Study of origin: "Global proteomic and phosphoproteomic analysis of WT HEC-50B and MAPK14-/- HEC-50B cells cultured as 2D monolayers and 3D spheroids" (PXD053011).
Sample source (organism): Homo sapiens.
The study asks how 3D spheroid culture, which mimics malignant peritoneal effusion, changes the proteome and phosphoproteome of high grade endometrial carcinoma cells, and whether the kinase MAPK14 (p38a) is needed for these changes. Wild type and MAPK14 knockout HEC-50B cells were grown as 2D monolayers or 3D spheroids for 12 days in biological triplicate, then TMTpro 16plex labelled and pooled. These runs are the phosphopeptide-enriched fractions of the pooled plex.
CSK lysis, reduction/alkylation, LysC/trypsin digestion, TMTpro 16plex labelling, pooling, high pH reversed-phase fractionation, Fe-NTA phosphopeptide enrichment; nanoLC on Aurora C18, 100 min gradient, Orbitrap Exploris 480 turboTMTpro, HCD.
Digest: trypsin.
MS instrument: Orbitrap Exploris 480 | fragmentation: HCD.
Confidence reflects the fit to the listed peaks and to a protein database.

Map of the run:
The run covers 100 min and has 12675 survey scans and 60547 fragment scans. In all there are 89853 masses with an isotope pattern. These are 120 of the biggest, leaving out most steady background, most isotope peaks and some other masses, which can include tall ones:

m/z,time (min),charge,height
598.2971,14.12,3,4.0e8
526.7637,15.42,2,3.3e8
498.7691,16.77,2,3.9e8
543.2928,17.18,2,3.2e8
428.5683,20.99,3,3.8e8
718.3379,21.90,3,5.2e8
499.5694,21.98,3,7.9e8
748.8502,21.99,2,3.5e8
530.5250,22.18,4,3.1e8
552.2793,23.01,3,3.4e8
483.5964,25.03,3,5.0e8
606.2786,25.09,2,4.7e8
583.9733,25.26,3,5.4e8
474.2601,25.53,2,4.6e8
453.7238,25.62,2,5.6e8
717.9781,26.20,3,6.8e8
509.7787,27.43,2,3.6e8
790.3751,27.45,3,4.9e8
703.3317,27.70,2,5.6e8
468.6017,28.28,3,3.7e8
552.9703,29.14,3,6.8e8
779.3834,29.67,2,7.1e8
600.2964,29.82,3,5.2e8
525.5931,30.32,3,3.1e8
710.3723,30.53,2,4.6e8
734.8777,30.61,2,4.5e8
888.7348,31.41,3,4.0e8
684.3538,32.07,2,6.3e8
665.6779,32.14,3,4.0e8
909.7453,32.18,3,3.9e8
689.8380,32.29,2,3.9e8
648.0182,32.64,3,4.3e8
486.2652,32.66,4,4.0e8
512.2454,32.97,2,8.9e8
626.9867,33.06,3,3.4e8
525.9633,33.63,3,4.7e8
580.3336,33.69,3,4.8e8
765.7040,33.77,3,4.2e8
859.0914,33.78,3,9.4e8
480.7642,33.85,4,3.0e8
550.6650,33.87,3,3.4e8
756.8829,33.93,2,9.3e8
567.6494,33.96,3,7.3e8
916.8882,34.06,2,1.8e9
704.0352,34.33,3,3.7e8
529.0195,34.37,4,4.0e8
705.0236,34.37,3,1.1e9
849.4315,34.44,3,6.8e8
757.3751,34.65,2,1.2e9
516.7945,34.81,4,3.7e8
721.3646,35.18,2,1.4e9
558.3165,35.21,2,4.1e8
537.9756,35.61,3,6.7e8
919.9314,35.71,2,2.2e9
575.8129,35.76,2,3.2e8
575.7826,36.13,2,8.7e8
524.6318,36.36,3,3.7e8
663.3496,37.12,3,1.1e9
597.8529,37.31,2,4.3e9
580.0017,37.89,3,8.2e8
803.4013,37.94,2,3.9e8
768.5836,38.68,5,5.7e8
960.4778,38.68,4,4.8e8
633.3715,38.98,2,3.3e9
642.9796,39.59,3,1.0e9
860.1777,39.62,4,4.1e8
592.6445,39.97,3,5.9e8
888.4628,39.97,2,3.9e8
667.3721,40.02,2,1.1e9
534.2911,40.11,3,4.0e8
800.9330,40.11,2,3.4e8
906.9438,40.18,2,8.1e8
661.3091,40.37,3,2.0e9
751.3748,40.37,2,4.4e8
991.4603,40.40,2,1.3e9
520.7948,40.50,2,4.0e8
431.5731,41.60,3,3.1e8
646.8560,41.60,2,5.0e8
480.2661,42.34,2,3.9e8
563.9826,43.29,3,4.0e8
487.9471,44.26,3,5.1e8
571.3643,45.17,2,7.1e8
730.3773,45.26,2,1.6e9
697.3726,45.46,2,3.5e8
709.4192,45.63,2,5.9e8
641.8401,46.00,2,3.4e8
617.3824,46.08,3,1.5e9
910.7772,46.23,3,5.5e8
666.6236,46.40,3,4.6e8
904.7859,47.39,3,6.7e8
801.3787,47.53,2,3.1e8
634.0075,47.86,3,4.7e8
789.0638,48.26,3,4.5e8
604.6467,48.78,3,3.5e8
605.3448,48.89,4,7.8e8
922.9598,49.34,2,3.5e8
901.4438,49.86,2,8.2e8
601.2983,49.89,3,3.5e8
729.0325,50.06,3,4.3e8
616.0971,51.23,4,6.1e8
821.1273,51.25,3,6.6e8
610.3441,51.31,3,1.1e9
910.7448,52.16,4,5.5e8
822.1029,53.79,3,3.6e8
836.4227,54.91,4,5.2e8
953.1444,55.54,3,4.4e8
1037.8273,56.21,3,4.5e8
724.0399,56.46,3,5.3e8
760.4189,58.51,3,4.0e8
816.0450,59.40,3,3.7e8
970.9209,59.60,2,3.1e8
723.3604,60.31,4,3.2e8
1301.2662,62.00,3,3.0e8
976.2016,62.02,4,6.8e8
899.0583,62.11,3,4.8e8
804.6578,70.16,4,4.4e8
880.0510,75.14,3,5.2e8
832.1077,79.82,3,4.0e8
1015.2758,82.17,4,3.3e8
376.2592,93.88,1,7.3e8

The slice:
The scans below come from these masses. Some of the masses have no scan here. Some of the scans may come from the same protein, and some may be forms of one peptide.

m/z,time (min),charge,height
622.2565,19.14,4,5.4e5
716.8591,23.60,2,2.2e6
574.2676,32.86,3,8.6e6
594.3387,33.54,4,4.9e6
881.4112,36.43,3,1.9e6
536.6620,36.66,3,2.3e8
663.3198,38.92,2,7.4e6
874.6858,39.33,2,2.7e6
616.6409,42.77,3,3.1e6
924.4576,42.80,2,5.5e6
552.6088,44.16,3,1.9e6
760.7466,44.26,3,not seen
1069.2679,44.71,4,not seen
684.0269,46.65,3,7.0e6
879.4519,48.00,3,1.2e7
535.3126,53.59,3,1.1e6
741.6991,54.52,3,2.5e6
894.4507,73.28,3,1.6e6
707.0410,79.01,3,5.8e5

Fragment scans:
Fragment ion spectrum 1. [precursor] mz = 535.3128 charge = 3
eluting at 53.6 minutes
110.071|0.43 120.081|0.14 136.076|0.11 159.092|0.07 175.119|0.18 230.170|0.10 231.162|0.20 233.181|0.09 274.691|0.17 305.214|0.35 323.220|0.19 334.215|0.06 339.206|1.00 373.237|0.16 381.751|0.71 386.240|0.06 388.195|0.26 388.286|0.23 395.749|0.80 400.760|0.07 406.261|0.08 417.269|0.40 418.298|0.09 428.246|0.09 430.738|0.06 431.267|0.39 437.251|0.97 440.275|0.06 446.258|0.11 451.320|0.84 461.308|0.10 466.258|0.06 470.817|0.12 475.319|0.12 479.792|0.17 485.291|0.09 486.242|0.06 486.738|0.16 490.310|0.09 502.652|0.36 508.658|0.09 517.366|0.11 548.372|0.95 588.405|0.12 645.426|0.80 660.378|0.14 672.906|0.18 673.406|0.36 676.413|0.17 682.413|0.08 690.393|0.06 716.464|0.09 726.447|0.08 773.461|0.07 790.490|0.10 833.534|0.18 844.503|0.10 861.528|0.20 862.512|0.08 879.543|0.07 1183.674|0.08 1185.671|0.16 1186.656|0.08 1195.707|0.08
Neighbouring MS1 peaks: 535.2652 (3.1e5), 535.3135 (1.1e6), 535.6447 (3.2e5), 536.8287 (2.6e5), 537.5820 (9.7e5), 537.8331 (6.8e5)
Fragment annotation: y1 = 451.320, y2 = 548.372, y2++ = 274.691, y3 = 645.426, y3++ = 323.220, y4 = 716.464, b1++ = 231.162, b3++ = 388.195, b3-H3PO4++ = 339.206, b4-H3PO4 = 790.490, b4-H3PO4++ = 395.749, b5-H3PO4 = 861.528, b5-H3PO4++ = 431.267, b6-H3PO4++ = 479.792, prec-H3PO4+++ = 502.652, imm. F = 120.081, whole tag = 305.214
Top hit: (+304.21)-RFS(+79.97)LAPPK(+304.21)
Estimated probability: 99%

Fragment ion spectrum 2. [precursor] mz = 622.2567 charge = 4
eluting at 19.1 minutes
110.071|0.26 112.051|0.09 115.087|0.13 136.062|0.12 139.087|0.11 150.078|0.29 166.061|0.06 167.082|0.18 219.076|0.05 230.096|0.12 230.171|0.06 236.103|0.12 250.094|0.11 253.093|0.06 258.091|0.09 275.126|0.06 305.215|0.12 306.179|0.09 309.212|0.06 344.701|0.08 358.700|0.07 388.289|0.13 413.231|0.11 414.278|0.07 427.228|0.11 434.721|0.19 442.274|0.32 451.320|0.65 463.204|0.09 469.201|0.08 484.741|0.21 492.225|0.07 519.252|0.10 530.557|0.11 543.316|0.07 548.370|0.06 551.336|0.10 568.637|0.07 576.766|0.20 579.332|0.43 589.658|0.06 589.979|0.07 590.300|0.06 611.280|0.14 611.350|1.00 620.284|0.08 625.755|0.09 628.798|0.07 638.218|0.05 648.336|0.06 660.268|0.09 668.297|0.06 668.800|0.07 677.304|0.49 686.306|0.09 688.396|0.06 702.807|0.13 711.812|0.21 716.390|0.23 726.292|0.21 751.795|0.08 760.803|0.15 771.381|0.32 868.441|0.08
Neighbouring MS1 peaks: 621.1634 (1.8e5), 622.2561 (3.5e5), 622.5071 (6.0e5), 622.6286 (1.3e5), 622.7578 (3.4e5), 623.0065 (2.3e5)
Fragment annotation: y1 = 451.320, y2 = 611.350, y2++ = 306.179, y3 = 771.381, y4 = 868.441, y4++ = 434.721, b1 = 442.274, b2 = 579.332, b3 = 716.390, b3++ = 358.700, b4++ = 427.228, b5++ = 484.741, b7++ = 625.755, b9++ = 726.292, b6-H3PO4++ = 519.252, b7-H3PO4++ = 576.766, b8-H3PO4++ = 620.284, b8-H2O++ = 660.268, b9-H3PO4++ = 677.304, b10-H3PO4++ = 760.803, a1 = 414.278, a2 = 551.336, a3 = 688.396, internal-PC(+57.02)-CO = 230.096, internal-HD = 253.093, internal-PC(+57.02) = 258.091, internal-HH = 275.126, imm. H = 110.071, whole tag = 305.215
Top hit: (+304.21)-HHHHDS(+79.97)DSNS(+79.97)PC(+57.02)C(+57.02)K(+304.21)
Estimated probability: 98%

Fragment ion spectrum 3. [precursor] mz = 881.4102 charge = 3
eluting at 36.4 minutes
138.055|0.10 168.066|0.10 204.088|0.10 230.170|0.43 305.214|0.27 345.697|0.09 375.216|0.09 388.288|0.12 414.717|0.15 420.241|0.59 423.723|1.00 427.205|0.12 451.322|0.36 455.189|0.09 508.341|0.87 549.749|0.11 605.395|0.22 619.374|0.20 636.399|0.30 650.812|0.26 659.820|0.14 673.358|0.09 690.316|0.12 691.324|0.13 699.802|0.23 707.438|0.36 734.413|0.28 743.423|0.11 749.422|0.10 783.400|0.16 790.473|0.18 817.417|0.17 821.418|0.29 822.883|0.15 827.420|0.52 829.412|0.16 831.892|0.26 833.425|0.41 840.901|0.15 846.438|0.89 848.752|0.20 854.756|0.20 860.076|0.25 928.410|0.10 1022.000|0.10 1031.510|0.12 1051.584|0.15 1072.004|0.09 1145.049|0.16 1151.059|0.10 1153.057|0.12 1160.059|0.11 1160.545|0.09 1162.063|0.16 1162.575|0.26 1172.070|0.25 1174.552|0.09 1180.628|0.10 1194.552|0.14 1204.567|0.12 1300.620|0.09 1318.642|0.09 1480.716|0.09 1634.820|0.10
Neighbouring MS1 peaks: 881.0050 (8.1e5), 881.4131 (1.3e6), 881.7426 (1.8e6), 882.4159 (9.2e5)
Fragment annotation: y1 = 451.322, y2 = 508.341, y3 = 636.399, y4 = 707.438, b1 = 420.241, b4++ = 345.697, b8++ = 549.749, b11++ = 699.802, y3-NH3 = 619.374, y5-CH4SO = 790.473, y8-CH4SO = 1051.584, y9-CH4SO = 1180.628, y14-CH4SO = 1634.820, y14-H2O++ = 840.901, b4-NH3 = 673.358, b6-H3PO4 = 846.438, b6-H3PO4++ = 423.723, b11-H3PO4 = 1300.620, b11-H3PO4++ = 650.812, prec-H3PO4+++ = 848.752, prec-CH4SO+++ = 860.076, internal-PGGQD = 455.189, whole tag = 305.214
Top hit: (+304.21)-DGGRSS(+79.97)PGGQDEGGFM(+15.99)AQGK(+304.21)
Estimated probability: 80%
Lower-ranked matches: (+304.21)-DGGRS(+79.97)SPGGQDEGGFM(+15.99)AQGK(+304.21) (prob. 10%)
Too few site-determining ions to place the modification firmly.

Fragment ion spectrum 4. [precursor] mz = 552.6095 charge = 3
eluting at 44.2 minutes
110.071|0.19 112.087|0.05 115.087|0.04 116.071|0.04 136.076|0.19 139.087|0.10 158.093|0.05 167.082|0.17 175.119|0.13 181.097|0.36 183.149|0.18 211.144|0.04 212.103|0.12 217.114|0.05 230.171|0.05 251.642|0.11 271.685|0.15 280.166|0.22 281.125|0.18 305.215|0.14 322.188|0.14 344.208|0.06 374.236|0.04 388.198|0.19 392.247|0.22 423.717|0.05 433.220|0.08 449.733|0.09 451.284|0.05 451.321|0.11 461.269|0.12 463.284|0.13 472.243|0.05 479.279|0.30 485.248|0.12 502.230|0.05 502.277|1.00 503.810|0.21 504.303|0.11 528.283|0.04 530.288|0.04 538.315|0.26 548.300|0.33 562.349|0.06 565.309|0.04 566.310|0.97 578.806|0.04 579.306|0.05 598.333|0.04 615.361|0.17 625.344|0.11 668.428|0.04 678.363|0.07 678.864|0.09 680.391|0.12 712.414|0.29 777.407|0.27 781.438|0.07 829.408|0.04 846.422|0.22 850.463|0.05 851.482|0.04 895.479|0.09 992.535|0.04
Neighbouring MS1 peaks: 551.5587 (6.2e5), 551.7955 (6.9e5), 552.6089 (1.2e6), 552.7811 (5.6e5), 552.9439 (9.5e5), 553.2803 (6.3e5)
Fragment annotation: no assignments
Top hit: no confident match

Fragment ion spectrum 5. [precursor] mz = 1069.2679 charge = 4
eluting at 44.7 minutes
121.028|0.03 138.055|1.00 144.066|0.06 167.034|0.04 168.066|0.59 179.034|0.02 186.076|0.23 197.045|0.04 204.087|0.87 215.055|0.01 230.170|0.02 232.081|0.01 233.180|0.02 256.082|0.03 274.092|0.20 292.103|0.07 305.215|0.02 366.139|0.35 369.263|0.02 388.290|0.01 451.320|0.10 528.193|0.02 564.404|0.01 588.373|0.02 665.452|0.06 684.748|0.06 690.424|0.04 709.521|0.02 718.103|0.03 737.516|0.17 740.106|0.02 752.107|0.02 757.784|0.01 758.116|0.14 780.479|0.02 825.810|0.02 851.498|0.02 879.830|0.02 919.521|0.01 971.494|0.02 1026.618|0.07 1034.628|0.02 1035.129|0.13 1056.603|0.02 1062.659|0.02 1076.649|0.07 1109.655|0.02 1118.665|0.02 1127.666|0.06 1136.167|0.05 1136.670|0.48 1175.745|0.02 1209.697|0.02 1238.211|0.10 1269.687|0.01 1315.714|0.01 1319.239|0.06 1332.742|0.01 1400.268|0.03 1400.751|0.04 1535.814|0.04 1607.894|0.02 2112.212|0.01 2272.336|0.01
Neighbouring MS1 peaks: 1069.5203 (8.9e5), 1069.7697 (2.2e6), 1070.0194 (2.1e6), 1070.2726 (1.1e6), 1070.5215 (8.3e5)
Fragment annotation: y1 = 451.320, y2 = 564.404, y3 = 665.452, y4 = 780.479, y9 = 1332.742, b1 = 737.516, b1++ = 369.263, b4 = 1062.659, b5 = 1175.745, b5++ = 588.373, y9-NH3 = 1315.714, a1 = 709.521, ox HexNAc fragment = 138.055, ox HexNAc fragment = 144.066, ox HexNAc-2H2O = 168.066, ox HexNAc-H2O = 186.076, ox HexNAc = 204.087, ox NeuAc-H2O = 274.092, ox NeuAc = 292.103, ox HexHexNAc = 366.139, ox Hex2HexNAc = 528.193, Y0+++ = 690.424, Y1+++ = 758.116, Y2+++ = 825.810, Y3+++ = 879.830, Y0++ = 1035.129, Y1++ = 1136.670, Y2++ = 1238.211, Y3++ = 1319.239, Y4++ = 1400.268, Y1 = 2272.336, whole tag = 305.215
Top hit: (+304.21)-K(+304.21)PNNLNDTIK(+304.21), glycosylated (about 2205 Da of glycan, composition uncertain)
Estimated probability: 90%

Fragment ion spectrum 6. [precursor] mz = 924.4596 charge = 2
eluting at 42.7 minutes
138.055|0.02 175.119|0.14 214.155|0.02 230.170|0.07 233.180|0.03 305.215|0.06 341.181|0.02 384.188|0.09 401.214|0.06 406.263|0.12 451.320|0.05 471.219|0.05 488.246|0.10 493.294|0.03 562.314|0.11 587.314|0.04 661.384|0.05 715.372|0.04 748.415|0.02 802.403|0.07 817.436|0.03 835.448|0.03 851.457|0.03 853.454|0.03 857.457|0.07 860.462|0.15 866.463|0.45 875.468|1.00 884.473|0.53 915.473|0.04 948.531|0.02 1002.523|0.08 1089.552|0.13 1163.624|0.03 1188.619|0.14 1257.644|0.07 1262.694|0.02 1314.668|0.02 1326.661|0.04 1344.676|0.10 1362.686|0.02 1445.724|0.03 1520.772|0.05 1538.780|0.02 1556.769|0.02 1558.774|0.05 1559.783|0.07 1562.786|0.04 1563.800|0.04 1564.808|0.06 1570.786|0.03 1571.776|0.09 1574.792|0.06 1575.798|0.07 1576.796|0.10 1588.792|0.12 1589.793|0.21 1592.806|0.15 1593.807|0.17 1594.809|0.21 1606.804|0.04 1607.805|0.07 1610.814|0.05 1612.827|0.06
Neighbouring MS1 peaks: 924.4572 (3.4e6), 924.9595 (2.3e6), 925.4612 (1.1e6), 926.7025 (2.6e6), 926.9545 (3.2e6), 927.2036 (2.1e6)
Fragment annotation: y1 = 175.119, y3 = 401.214, y4 = 488.246, y5 = 587.314, y6 = 715.372, y7 = 802.403, y9 = 1002.523, y10 = 1089.552, y11 = 1188.619, b1 = 406.263, b2 = 493.294, y3-NH3 = 384.188, y4-NH3 = 471.219, y12-H3PO4 = 1257.644, y13-H3PO4 = 1344.676, b3-H3PO4 = 562.314, b4-H3PO4 = 661.384, b5-H3PO4 = 748.415, b6-H3PO4 = 835.448, b7-H3PO4 = 948.531, b9-H3PO4 = 1163.624, b10-H3PO4 = 1262.694, prec-H3PO4++ = 875.468, whole tag = 305.215
Top hit: (+304.21)-TSS(+79.97)VSSISQVSPER
Estimated probability: 99%

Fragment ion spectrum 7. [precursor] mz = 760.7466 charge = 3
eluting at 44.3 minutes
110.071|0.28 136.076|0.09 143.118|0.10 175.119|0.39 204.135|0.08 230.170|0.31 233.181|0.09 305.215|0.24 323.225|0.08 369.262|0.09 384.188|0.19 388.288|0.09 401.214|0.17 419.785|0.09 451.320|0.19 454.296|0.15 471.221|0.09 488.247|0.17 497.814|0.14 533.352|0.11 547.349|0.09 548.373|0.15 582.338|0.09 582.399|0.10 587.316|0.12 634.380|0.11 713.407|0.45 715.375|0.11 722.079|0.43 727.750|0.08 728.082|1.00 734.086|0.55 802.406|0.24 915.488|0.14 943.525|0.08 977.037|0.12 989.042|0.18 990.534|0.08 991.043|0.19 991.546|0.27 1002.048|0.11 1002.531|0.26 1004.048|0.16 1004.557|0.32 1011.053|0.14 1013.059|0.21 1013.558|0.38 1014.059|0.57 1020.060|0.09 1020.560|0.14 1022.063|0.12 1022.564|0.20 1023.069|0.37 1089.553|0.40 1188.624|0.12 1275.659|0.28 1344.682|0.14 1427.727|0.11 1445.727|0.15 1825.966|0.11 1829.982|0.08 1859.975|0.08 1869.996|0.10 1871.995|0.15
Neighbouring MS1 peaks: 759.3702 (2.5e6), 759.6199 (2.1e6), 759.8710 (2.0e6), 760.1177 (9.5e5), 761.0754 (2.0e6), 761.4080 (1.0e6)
Against scan 6, this peptide measures about 432.31 Da heavier. The peaks in common include that scan's y3, y4, y5, y6, y7, y9, y10 and y11.
Fragment annotation: y1 = 175.119, y3 = 401.214, y4 = 488.247, y5 = 587.316, y6 = 715.375, y7 = 802.406, y8 = 915.488, y9 = 1002.531, y10 = 1089.553, y11 = 1188.624, y12 = 1275.659, b1++ = 369.262, b2++ = 419.785, b13++ = 989.042, y3-NH3 = 384.188, y4-NH3 = 471.221, y13-H3PO4 = 1344.682, y14-H3PO4 = 1445.727, b3-H3PO4++ = 454.296, b4-H3PO4++ = 497.814, b5-H3PO4++ = 547.349, b7-H3PO4++ = 634.380, b14-H3PO4++ = 1004.557, prec-H3PO4+++ = 728.082, whole tag = 305.215
Top hit: (+304.21)-K(+304.21)TS(+79.97)SVSSISQVSPER
Estimated probability: 90%

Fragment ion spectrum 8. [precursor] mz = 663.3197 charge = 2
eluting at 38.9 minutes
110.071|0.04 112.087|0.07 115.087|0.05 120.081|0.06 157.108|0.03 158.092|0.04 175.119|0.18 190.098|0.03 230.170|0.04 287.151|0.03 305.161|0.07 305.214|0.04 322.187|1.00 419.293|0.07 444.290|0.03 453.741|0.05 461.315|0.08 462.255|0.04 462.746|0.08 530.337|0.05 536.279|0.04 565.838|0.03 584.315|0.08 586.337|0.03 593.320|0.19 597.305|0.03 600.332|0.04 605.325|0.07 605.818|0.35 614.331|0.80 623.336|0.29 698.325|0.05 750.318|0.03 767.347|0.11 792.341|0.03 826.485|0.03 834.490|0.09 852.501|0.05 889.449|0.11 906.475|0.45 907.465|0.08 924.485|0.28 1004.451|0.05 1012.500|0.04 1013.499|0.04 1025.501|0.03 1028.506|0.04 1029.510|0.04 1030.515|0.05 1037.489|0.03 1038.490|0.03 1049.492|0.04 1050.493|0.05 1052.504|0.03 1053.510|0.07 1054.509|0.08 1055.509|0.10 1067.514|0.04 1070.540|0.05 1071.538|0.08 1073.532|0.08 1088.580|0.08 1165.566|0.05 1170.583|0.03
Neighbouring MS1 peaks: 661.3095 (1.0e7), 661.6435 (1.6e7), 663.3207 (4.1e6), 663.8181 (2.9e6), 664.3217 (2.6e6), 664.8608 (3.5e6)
Fragment annotation: y1 = 175.119, y2 = 322.187, y5 = 698.325, b1 = 461.315, b5 = 1004.451, y1-H2O = 157.108, y1-NH3 = 158.092, y2-NH3 = 305.161, y6-H3PO4 = 767.347, b2-H3PO4 = 530.337, b5-H3PO4 = 906.475, b5-H3PO4++ = 453.741, prec-H3PO4++ = 614.331, imm. R-NH3 = 112.087, imm. F = 120.081, whole tag = 305.214
Top hit: (+304.21)-RS(+79.97)FNDFR
Estimated probability: 70%
Lower-ranked matches: another sequence or form (prob. 30%)

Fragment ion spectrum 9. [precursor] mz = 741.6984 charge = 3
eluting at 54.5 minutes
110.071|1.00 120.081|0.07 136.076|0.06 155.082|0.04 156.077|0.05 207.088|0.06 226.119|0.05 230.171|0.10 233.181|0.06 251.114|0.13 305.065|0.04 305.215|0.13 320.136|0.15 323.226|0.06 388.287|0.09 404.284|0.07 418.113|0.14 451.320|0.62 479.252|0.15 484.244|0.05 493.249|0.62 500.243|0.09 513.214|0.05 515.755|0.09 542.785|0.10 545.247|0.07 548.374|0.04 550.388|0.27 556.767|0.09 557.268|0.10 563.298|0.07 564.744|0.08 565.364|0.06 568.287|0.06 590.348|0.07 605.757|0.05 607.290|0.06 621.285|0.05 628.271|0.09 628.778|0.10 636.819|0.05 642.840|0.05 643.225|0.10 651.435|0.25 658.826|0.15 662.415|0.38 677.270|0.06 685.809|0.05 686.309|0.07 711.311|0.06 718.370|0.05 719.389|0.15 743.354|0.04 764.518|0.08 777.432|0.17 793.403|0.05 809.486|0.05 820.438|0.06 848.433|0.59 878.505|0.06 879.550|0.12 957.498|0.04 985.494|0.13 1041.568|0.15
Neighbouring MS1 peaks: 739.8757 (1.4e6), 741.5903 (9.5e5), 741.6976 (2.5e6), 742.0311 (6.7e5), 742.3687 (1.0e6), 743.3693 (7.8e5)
Fragment annotation: y1 = 451.320, y2 = 565.364, y3 = 662.415, y4 = 809.486, b1 = 404.284, b3 = 590.348, b4 = 719.389, b5 = 848.433, b6 = 985.494, b6++ = 493.249, b7++ = 542.785, y5-H3PO4 = 878.505, y6-H3PO4 = 1041.568, b6-H2O++ = 484.244, b9-H3PO4++ = 658.826, a5 = 820.438, a6 = 957.498, imm. H = 110.071, imm. F = 120.081, imm. Y = 136.076, whole tag = 305.215
Top hit: (+304.21)-VGEEEHVYS(+79.97)FPNK(+304.21)
Estimated probability: 90%

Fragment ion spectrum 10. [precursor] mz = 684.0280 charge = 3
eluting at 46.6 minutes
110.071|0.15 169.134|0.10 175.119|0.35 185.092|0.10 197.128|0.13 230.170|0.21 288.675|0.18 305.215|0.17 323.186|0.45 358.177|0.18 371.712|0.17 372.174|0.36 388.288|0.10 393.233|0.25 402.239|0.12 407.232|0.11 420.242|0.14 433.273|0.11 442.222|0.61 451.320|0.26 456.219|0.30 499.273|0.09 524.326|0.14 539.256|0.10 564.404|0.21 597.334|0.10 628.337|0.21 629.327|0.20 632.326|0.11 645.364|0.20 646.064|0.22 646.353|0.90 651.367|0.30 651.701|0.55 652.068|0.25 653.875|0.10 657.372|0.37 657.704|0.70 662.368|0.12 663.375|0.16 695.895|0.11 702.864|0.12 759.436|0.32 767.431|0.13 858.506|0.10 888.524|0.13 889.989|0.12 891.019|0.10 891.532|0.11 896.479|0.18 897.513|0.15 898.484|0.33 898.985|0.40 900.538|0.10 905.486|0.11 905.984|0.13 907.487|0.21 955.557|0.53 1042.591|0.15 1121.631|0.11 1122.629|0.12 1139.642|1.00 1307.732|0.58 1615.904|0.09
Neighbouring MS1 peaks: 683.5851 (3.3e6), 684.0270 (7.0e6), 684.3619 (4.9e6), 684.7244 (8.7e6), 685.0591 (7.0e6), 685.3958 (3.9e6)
Fragment annotation: y1 = 175.119, y6 = 646.353, y7 = 759.436, y8 = 858.506, y9 = 955.557, y10 = 1042.591, y11 = 1139.642, y13 = 1307.732, b1 = 420.242, b2++ = 288.675, b3++ = 372.174, b5++ = 456.219, b10++ = 702.864, y6-H2O = 628.337, y6-NH3 = 629.327, y11-H2O = 1121.631, b3-H3PO4 = 645.364, b3-H3PO4++ = 323.186, b4-H3PO4++ = 371.712, b5-H3PO4++ = 407.232, b7-H3PO4++ = 499.273, b7-H2O++ = 539.256, b9-H3PO4++ = 597.334, b10-H3PO4++ = 653.875, prec-H3PO4+++ = 651.367, internal-PV-CO = 169.134, internal-PS = 185.092, internal-PV = 197.128, whole tag = 305.215, prec-H3PO4+++ M+1 = 651.701, y11-H2O M+1 = 1122.629
Top hit: (+304.21)-DRS(+79.97)PAPSPVLPSSSLR
Estimated probability: 99%

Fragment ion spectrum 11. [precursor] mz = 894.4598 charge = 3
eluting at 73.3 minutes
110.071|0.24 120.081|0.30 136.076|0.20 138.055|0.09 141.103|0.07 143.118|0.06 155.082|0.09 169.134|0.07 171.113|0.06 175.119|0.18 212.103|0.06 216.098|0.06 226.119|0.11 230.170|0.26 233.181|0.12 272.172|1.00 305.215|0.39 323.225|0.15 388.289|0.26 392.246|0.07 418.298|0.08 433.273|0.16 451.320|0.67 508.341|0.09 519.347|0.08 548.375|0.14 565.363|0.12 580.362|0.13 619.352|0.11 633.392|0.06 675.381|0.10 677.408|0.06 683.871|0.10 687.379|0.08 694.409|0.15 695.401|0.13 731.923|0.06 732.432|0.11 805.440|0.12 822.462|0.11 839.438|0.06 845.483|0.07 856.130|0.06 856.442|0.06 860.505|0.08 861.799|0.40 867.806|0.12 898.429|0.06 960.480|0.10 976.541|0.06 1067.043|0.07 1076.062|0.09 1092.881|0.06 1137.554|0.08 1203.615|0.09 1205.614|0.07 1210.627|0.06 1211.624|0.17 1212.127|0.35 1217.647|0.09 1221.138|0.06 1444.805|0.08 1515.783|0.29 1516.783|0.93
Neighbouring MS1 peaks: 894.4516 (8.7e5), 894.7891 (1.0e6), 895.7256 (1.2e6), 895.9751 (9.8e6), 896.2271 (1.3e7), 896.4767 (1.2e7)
Fragment annotation: y1 = 451.320, y2 = 565.363, b1 = 433.273, b2 = 619.352, b3 = 732.432, b7 = 1217.647, b8++ = 687.379, y6-H3PO4 = 976.541, y9-H3PO4++ = 683.871, y15-H3PO4++ = 1076.062, b13-H3PO4++ = 960.480, b15-H3PO4++ = 1067.043, prec-H3PO4+++ = 861.799, imm. Y = 136.076, whole tag = 305.215
Top hit: (+304.21)-QWLQEIDRYAS(+79.97)ENVNK(+304.21)
Estimated probability: 99%

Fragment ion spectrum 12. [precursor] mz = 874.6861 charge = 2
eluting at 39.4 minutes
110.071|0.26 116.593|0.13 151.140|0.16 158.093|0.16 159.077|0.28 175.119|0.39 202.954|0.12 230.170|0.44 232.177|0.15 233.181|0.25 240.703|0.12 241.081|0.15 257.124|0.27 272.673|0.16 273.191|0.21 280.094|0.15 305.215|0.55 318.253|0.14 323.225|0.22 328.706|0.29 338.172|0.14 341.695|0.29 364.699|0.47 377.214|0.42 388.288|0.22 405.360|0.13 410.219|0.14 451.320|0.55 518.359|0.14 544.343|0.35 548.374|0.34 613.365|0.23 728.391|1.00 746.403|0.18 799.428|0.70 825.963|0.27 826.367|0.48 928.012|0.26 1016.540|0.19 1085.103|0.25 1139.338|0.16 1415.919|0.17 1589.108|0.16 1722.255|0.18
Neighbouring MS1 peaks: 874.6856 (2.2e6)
Fragment annotation: no assignments
Top hit: no confident match

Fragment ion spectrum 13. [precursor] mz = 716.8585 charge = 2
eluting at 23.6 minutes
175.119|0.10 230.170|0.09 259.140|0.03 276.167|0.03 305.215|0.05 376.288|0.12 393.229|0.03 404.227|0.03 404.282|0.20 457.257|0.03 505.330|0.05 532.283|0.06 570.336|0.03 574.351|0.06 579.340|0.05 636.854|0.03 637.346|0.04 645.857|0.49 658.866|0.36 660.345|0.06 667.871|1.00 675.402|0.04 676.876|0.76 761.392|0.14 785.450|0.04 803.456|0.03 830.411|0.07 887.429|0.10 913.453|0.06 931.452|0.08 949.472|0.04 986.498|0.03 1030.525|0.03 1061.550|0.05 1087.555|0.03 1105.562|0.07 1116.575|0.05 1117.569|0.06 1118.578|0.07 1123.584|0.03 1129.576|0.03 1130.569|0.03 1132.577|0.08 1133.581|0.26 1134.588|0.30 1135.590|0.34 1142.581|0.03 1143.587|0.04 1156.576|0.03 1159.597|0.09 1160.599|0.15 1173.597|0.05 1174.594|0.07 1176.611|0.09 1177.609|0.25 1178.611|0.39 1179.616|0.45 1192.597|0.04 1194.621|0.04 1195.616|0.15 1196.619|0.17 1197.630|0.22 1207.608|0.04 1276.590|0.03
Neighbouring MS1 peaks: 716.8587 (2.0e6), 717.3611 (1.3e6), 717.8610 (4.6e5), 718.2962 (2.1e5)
Fragment annotation: y1 = 175.119, y2 = 276.167, y3 = 404.227, y4 = 532.283, y5 = 660.345, y6 = 761.392, b1 = 404.282, b2 = 505.330, y2-NH3 = 259.140, y7-H3PO4 = 830.411, y8-H3PO4 = 931.452, b3-H3PO4 = 574.351, b4-H3PO4 = 675.402, b5-H3PO4 = 803.456, a1 = 376.288, prec-H3PO4++ = 667.871, whole tag = 305.215
Top hit: (+304.21)-VTS(+79.97)TQQQTR
Estimated probability: 98%

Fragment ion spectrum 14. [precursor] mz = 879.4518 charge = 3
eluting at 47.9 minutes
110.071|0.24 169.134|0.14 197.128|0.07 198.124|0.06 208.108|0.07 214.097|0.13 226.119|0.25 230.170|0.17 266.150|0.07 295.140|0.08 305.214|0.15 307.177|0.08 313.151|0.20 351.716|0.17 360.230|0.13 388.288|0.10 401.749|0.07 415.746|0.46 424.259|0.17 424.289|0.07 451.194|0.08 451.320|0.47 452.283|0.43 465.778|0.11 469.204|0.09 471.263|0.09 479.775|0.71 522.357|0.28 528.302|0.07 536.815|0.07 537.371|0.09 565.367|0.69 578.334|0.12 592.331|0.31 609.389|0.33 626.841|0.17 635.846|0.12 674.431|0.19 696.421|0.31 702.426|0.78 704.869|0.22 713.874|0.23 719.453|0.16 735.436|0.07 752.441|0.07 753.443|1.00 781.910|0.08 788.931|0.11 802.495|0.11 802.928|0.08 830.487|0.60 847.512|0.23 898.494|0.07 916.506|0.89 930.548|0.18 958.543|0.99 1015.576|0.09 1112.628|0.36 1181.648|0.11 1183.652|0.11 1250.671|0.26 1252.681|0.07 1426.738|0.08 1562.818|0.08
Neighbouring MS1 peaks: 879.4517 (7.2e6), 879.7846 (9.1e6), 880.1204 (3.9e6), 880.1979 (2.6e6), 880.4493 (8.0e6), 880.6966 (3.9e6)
Fragment annotation: y1 = 451.320, y2 = 522.357, y3 = 609.389, y4 = 696.421, y5 = 753.443, y6 = 916.506, y7 = 1015.576, y8 = 1112.628, b1 = 452.283, b2 = 565.367, b3 = 702.426, b3++ = 351.716, b4 = 830.487, b4++ = 415.746, b5 = 958.543, b5++ = 479.775, b6++ = 528.302, b7 = 1183.652, b7++ = 592.331, b8++ = 635.846, y5-H2O = 735.436, y6-H2O = 898.494, y9-H3PO4 = 1181.648, b5-NH3++ = 471.263, b8-H2O = 1252.681, b8-H2O++ = 626.841, b10-H3PO4 = 1426.738, b10-H3PO4++ = 713.874, a1 = 424.289, a2 = 537.371, a3 = 674.431, a4 = 802.495, a5 = 930.548, internal-PV-CO = 169.134, internal-PV = 197.128, internal-QP-CO = 198.124, internal-QP = 226.119, internal-PQS-H2O = 295.140, internal-PQS = 313.151, imm. H = 110.071, whole tag = 305.214
Top hit: (+304.21)-FIHQQPQSSS(+79.97)PVYGSSAK(+304.21)
Estimated probability: 80%
Lower-ranked matches: (+304.21)-FIHQQPQS(+79.97)SSPVYGSSAK(+304.21) (prob. 10%); (+304.21)-FIHQQPQSS(+79.97)SPVYGSSAK(+304.21) (prob. 5%)
Too few site-determining ions to place the modification firmly.

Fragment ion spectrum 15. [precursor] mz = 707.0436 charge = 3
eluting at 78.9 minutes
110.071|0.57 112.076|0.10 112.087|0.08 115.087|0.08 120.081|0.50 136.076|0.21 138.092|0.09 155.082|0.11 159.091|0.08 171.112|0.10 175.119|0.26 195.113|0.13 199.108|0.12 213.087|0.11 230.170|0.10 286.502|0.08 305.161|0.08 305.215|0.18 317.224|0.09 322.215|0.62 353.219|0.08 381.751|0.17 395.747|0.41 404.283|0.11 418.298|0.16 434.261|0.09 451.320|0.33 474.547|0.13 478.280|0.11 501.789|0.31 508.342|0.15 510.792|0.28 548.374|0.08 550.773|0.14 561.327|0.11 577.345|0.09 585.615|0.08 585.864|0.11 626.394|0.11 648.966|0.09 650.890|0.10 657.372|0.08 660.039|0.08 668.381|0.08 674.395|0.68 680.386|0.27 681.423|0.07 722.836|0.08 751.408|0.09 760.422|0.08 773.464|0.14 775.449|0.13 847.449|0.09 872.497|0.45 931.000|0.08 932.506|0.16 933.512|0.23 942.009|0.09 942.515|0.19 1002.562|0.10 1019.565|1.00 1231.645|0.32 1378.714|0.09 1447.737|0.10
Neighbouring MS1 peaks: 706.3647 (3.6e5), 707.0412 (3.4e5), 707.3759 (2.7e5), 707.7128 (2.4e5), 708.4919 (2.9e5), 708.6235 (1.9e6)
Fragment annotation: y1 = 175.119, y5 = 577.345, y6 = 674.395, y7 = 775.449, y8 = 872.497, y9 = 1019.565, y11 = 1231.645, y12 = 1378.714, b1 = 418.298, b6++ = 550.773, y2-NH3 = 305.161, y6-NH3 = 657.372, y13-H3PO4 = 1447.737, b3-H3PO4++ = 322.215, b4-H3PO4++ = 395.747, b6-H3PO4 = 1002.562, b6-H3PO4++ = 501.789, b11-H3PO4++ = 751.408, internal-PG = 155.082, internal-PT-CO = 171.112, internal-PT = 199.108, internal-PD = 213.087, internal-PGVV = 353.219, imm. R-NH3 = 112.087, imm. F = 120.081, whole tag = 305.215
Top hit: (+304.21)-IRS(+79.97)FPDFPTPGVVFR
Estimated probability: 99%

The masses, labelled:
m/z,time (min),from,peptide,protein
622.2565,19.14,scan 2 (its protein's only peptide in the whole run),(+304.21)-HHHHDS(+79.97)DSNS(+79.97)PC(+57.02)C(+57.02)K(+304.21),MMTAG2 (rests on one peptide)
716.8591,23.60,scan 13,(+304.21)-VTS(+79.97)TQQQTR,PXN
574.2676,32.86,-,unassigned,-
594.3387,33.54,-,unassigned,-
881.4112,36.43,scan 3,(+304.21)-DGGRSS(+79.97)PGGQDEGGFM(+15.99)AQGK(+304.21) (site uncertain),PXN
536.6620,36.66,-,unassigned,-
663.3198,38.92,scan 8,(+304.21)-RS(+79.97)FNDFR (uncertain),"PI4KA, if the peptide is right"
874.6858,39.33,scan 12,unassigned,-
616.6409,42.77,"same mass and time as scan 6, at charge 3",(+304.21)-TSS(+79.97)VSSISQVSPER,PI4KA
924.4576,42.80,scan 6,(+304.21)-TSS(+79.97)VSSISQVSPER,PI4KA
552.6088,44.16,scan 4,unassigned,-
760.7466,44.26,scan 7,(+304.21)-K(+304.21)TS(+79.97)SVSSISQVSPER,PI4KA
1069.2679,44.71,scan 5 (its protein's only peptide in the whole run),"(+304.21)-K(+304.21)PNNLNDTIK(+304.21), glycosylated (about 2205 Da of glycan, composition uncertain)",ST3GAL1 (rests on one peptide)
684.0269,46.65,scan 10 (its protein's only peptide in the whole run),(+304.21)-DRS(+79.97)PAPSPVLPSSSLR,CUL9 (rests on one peptide)
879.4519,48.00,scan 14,(+304.21)-FIHQQPQSSS(+79.97)PVYGSSAK(+304.21) (site uncertain),PXN
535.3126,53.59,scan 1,(+304.21)-RFS(+79.97)LAPPK(+304.21),CCDC88C
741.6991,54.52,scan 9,(+304.21)-VGEEEHVYS(+79.97)FPNK(+304.21),PXN
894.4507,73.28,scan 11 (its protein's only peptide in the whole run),(+304.21)-QWLQEIDRYAS(+79.97)ENVNK(+304.21),RAB1A (or a close relative) (rests on one peptide)
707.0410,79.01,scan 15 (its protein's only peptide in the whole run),(+304.21)-IRS(+79.97)FPDFPTPGVVFR,APRT (rests on one peptide)

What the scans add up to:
- Scans 3, 9, 13 and 14: 4 peptides of Paxillin (PXN, P49023). These scans cover residues 76-93, 111-123, 248-256 and 298-317 of its 591 residues.
- Scans 6 and 7: 2 peptides of Phosphatidylinositol 4-kinase alpha (PI4KA, P42356). These scans cover residues 254-268 of its 2102 residues. Scan 8 may belong here too.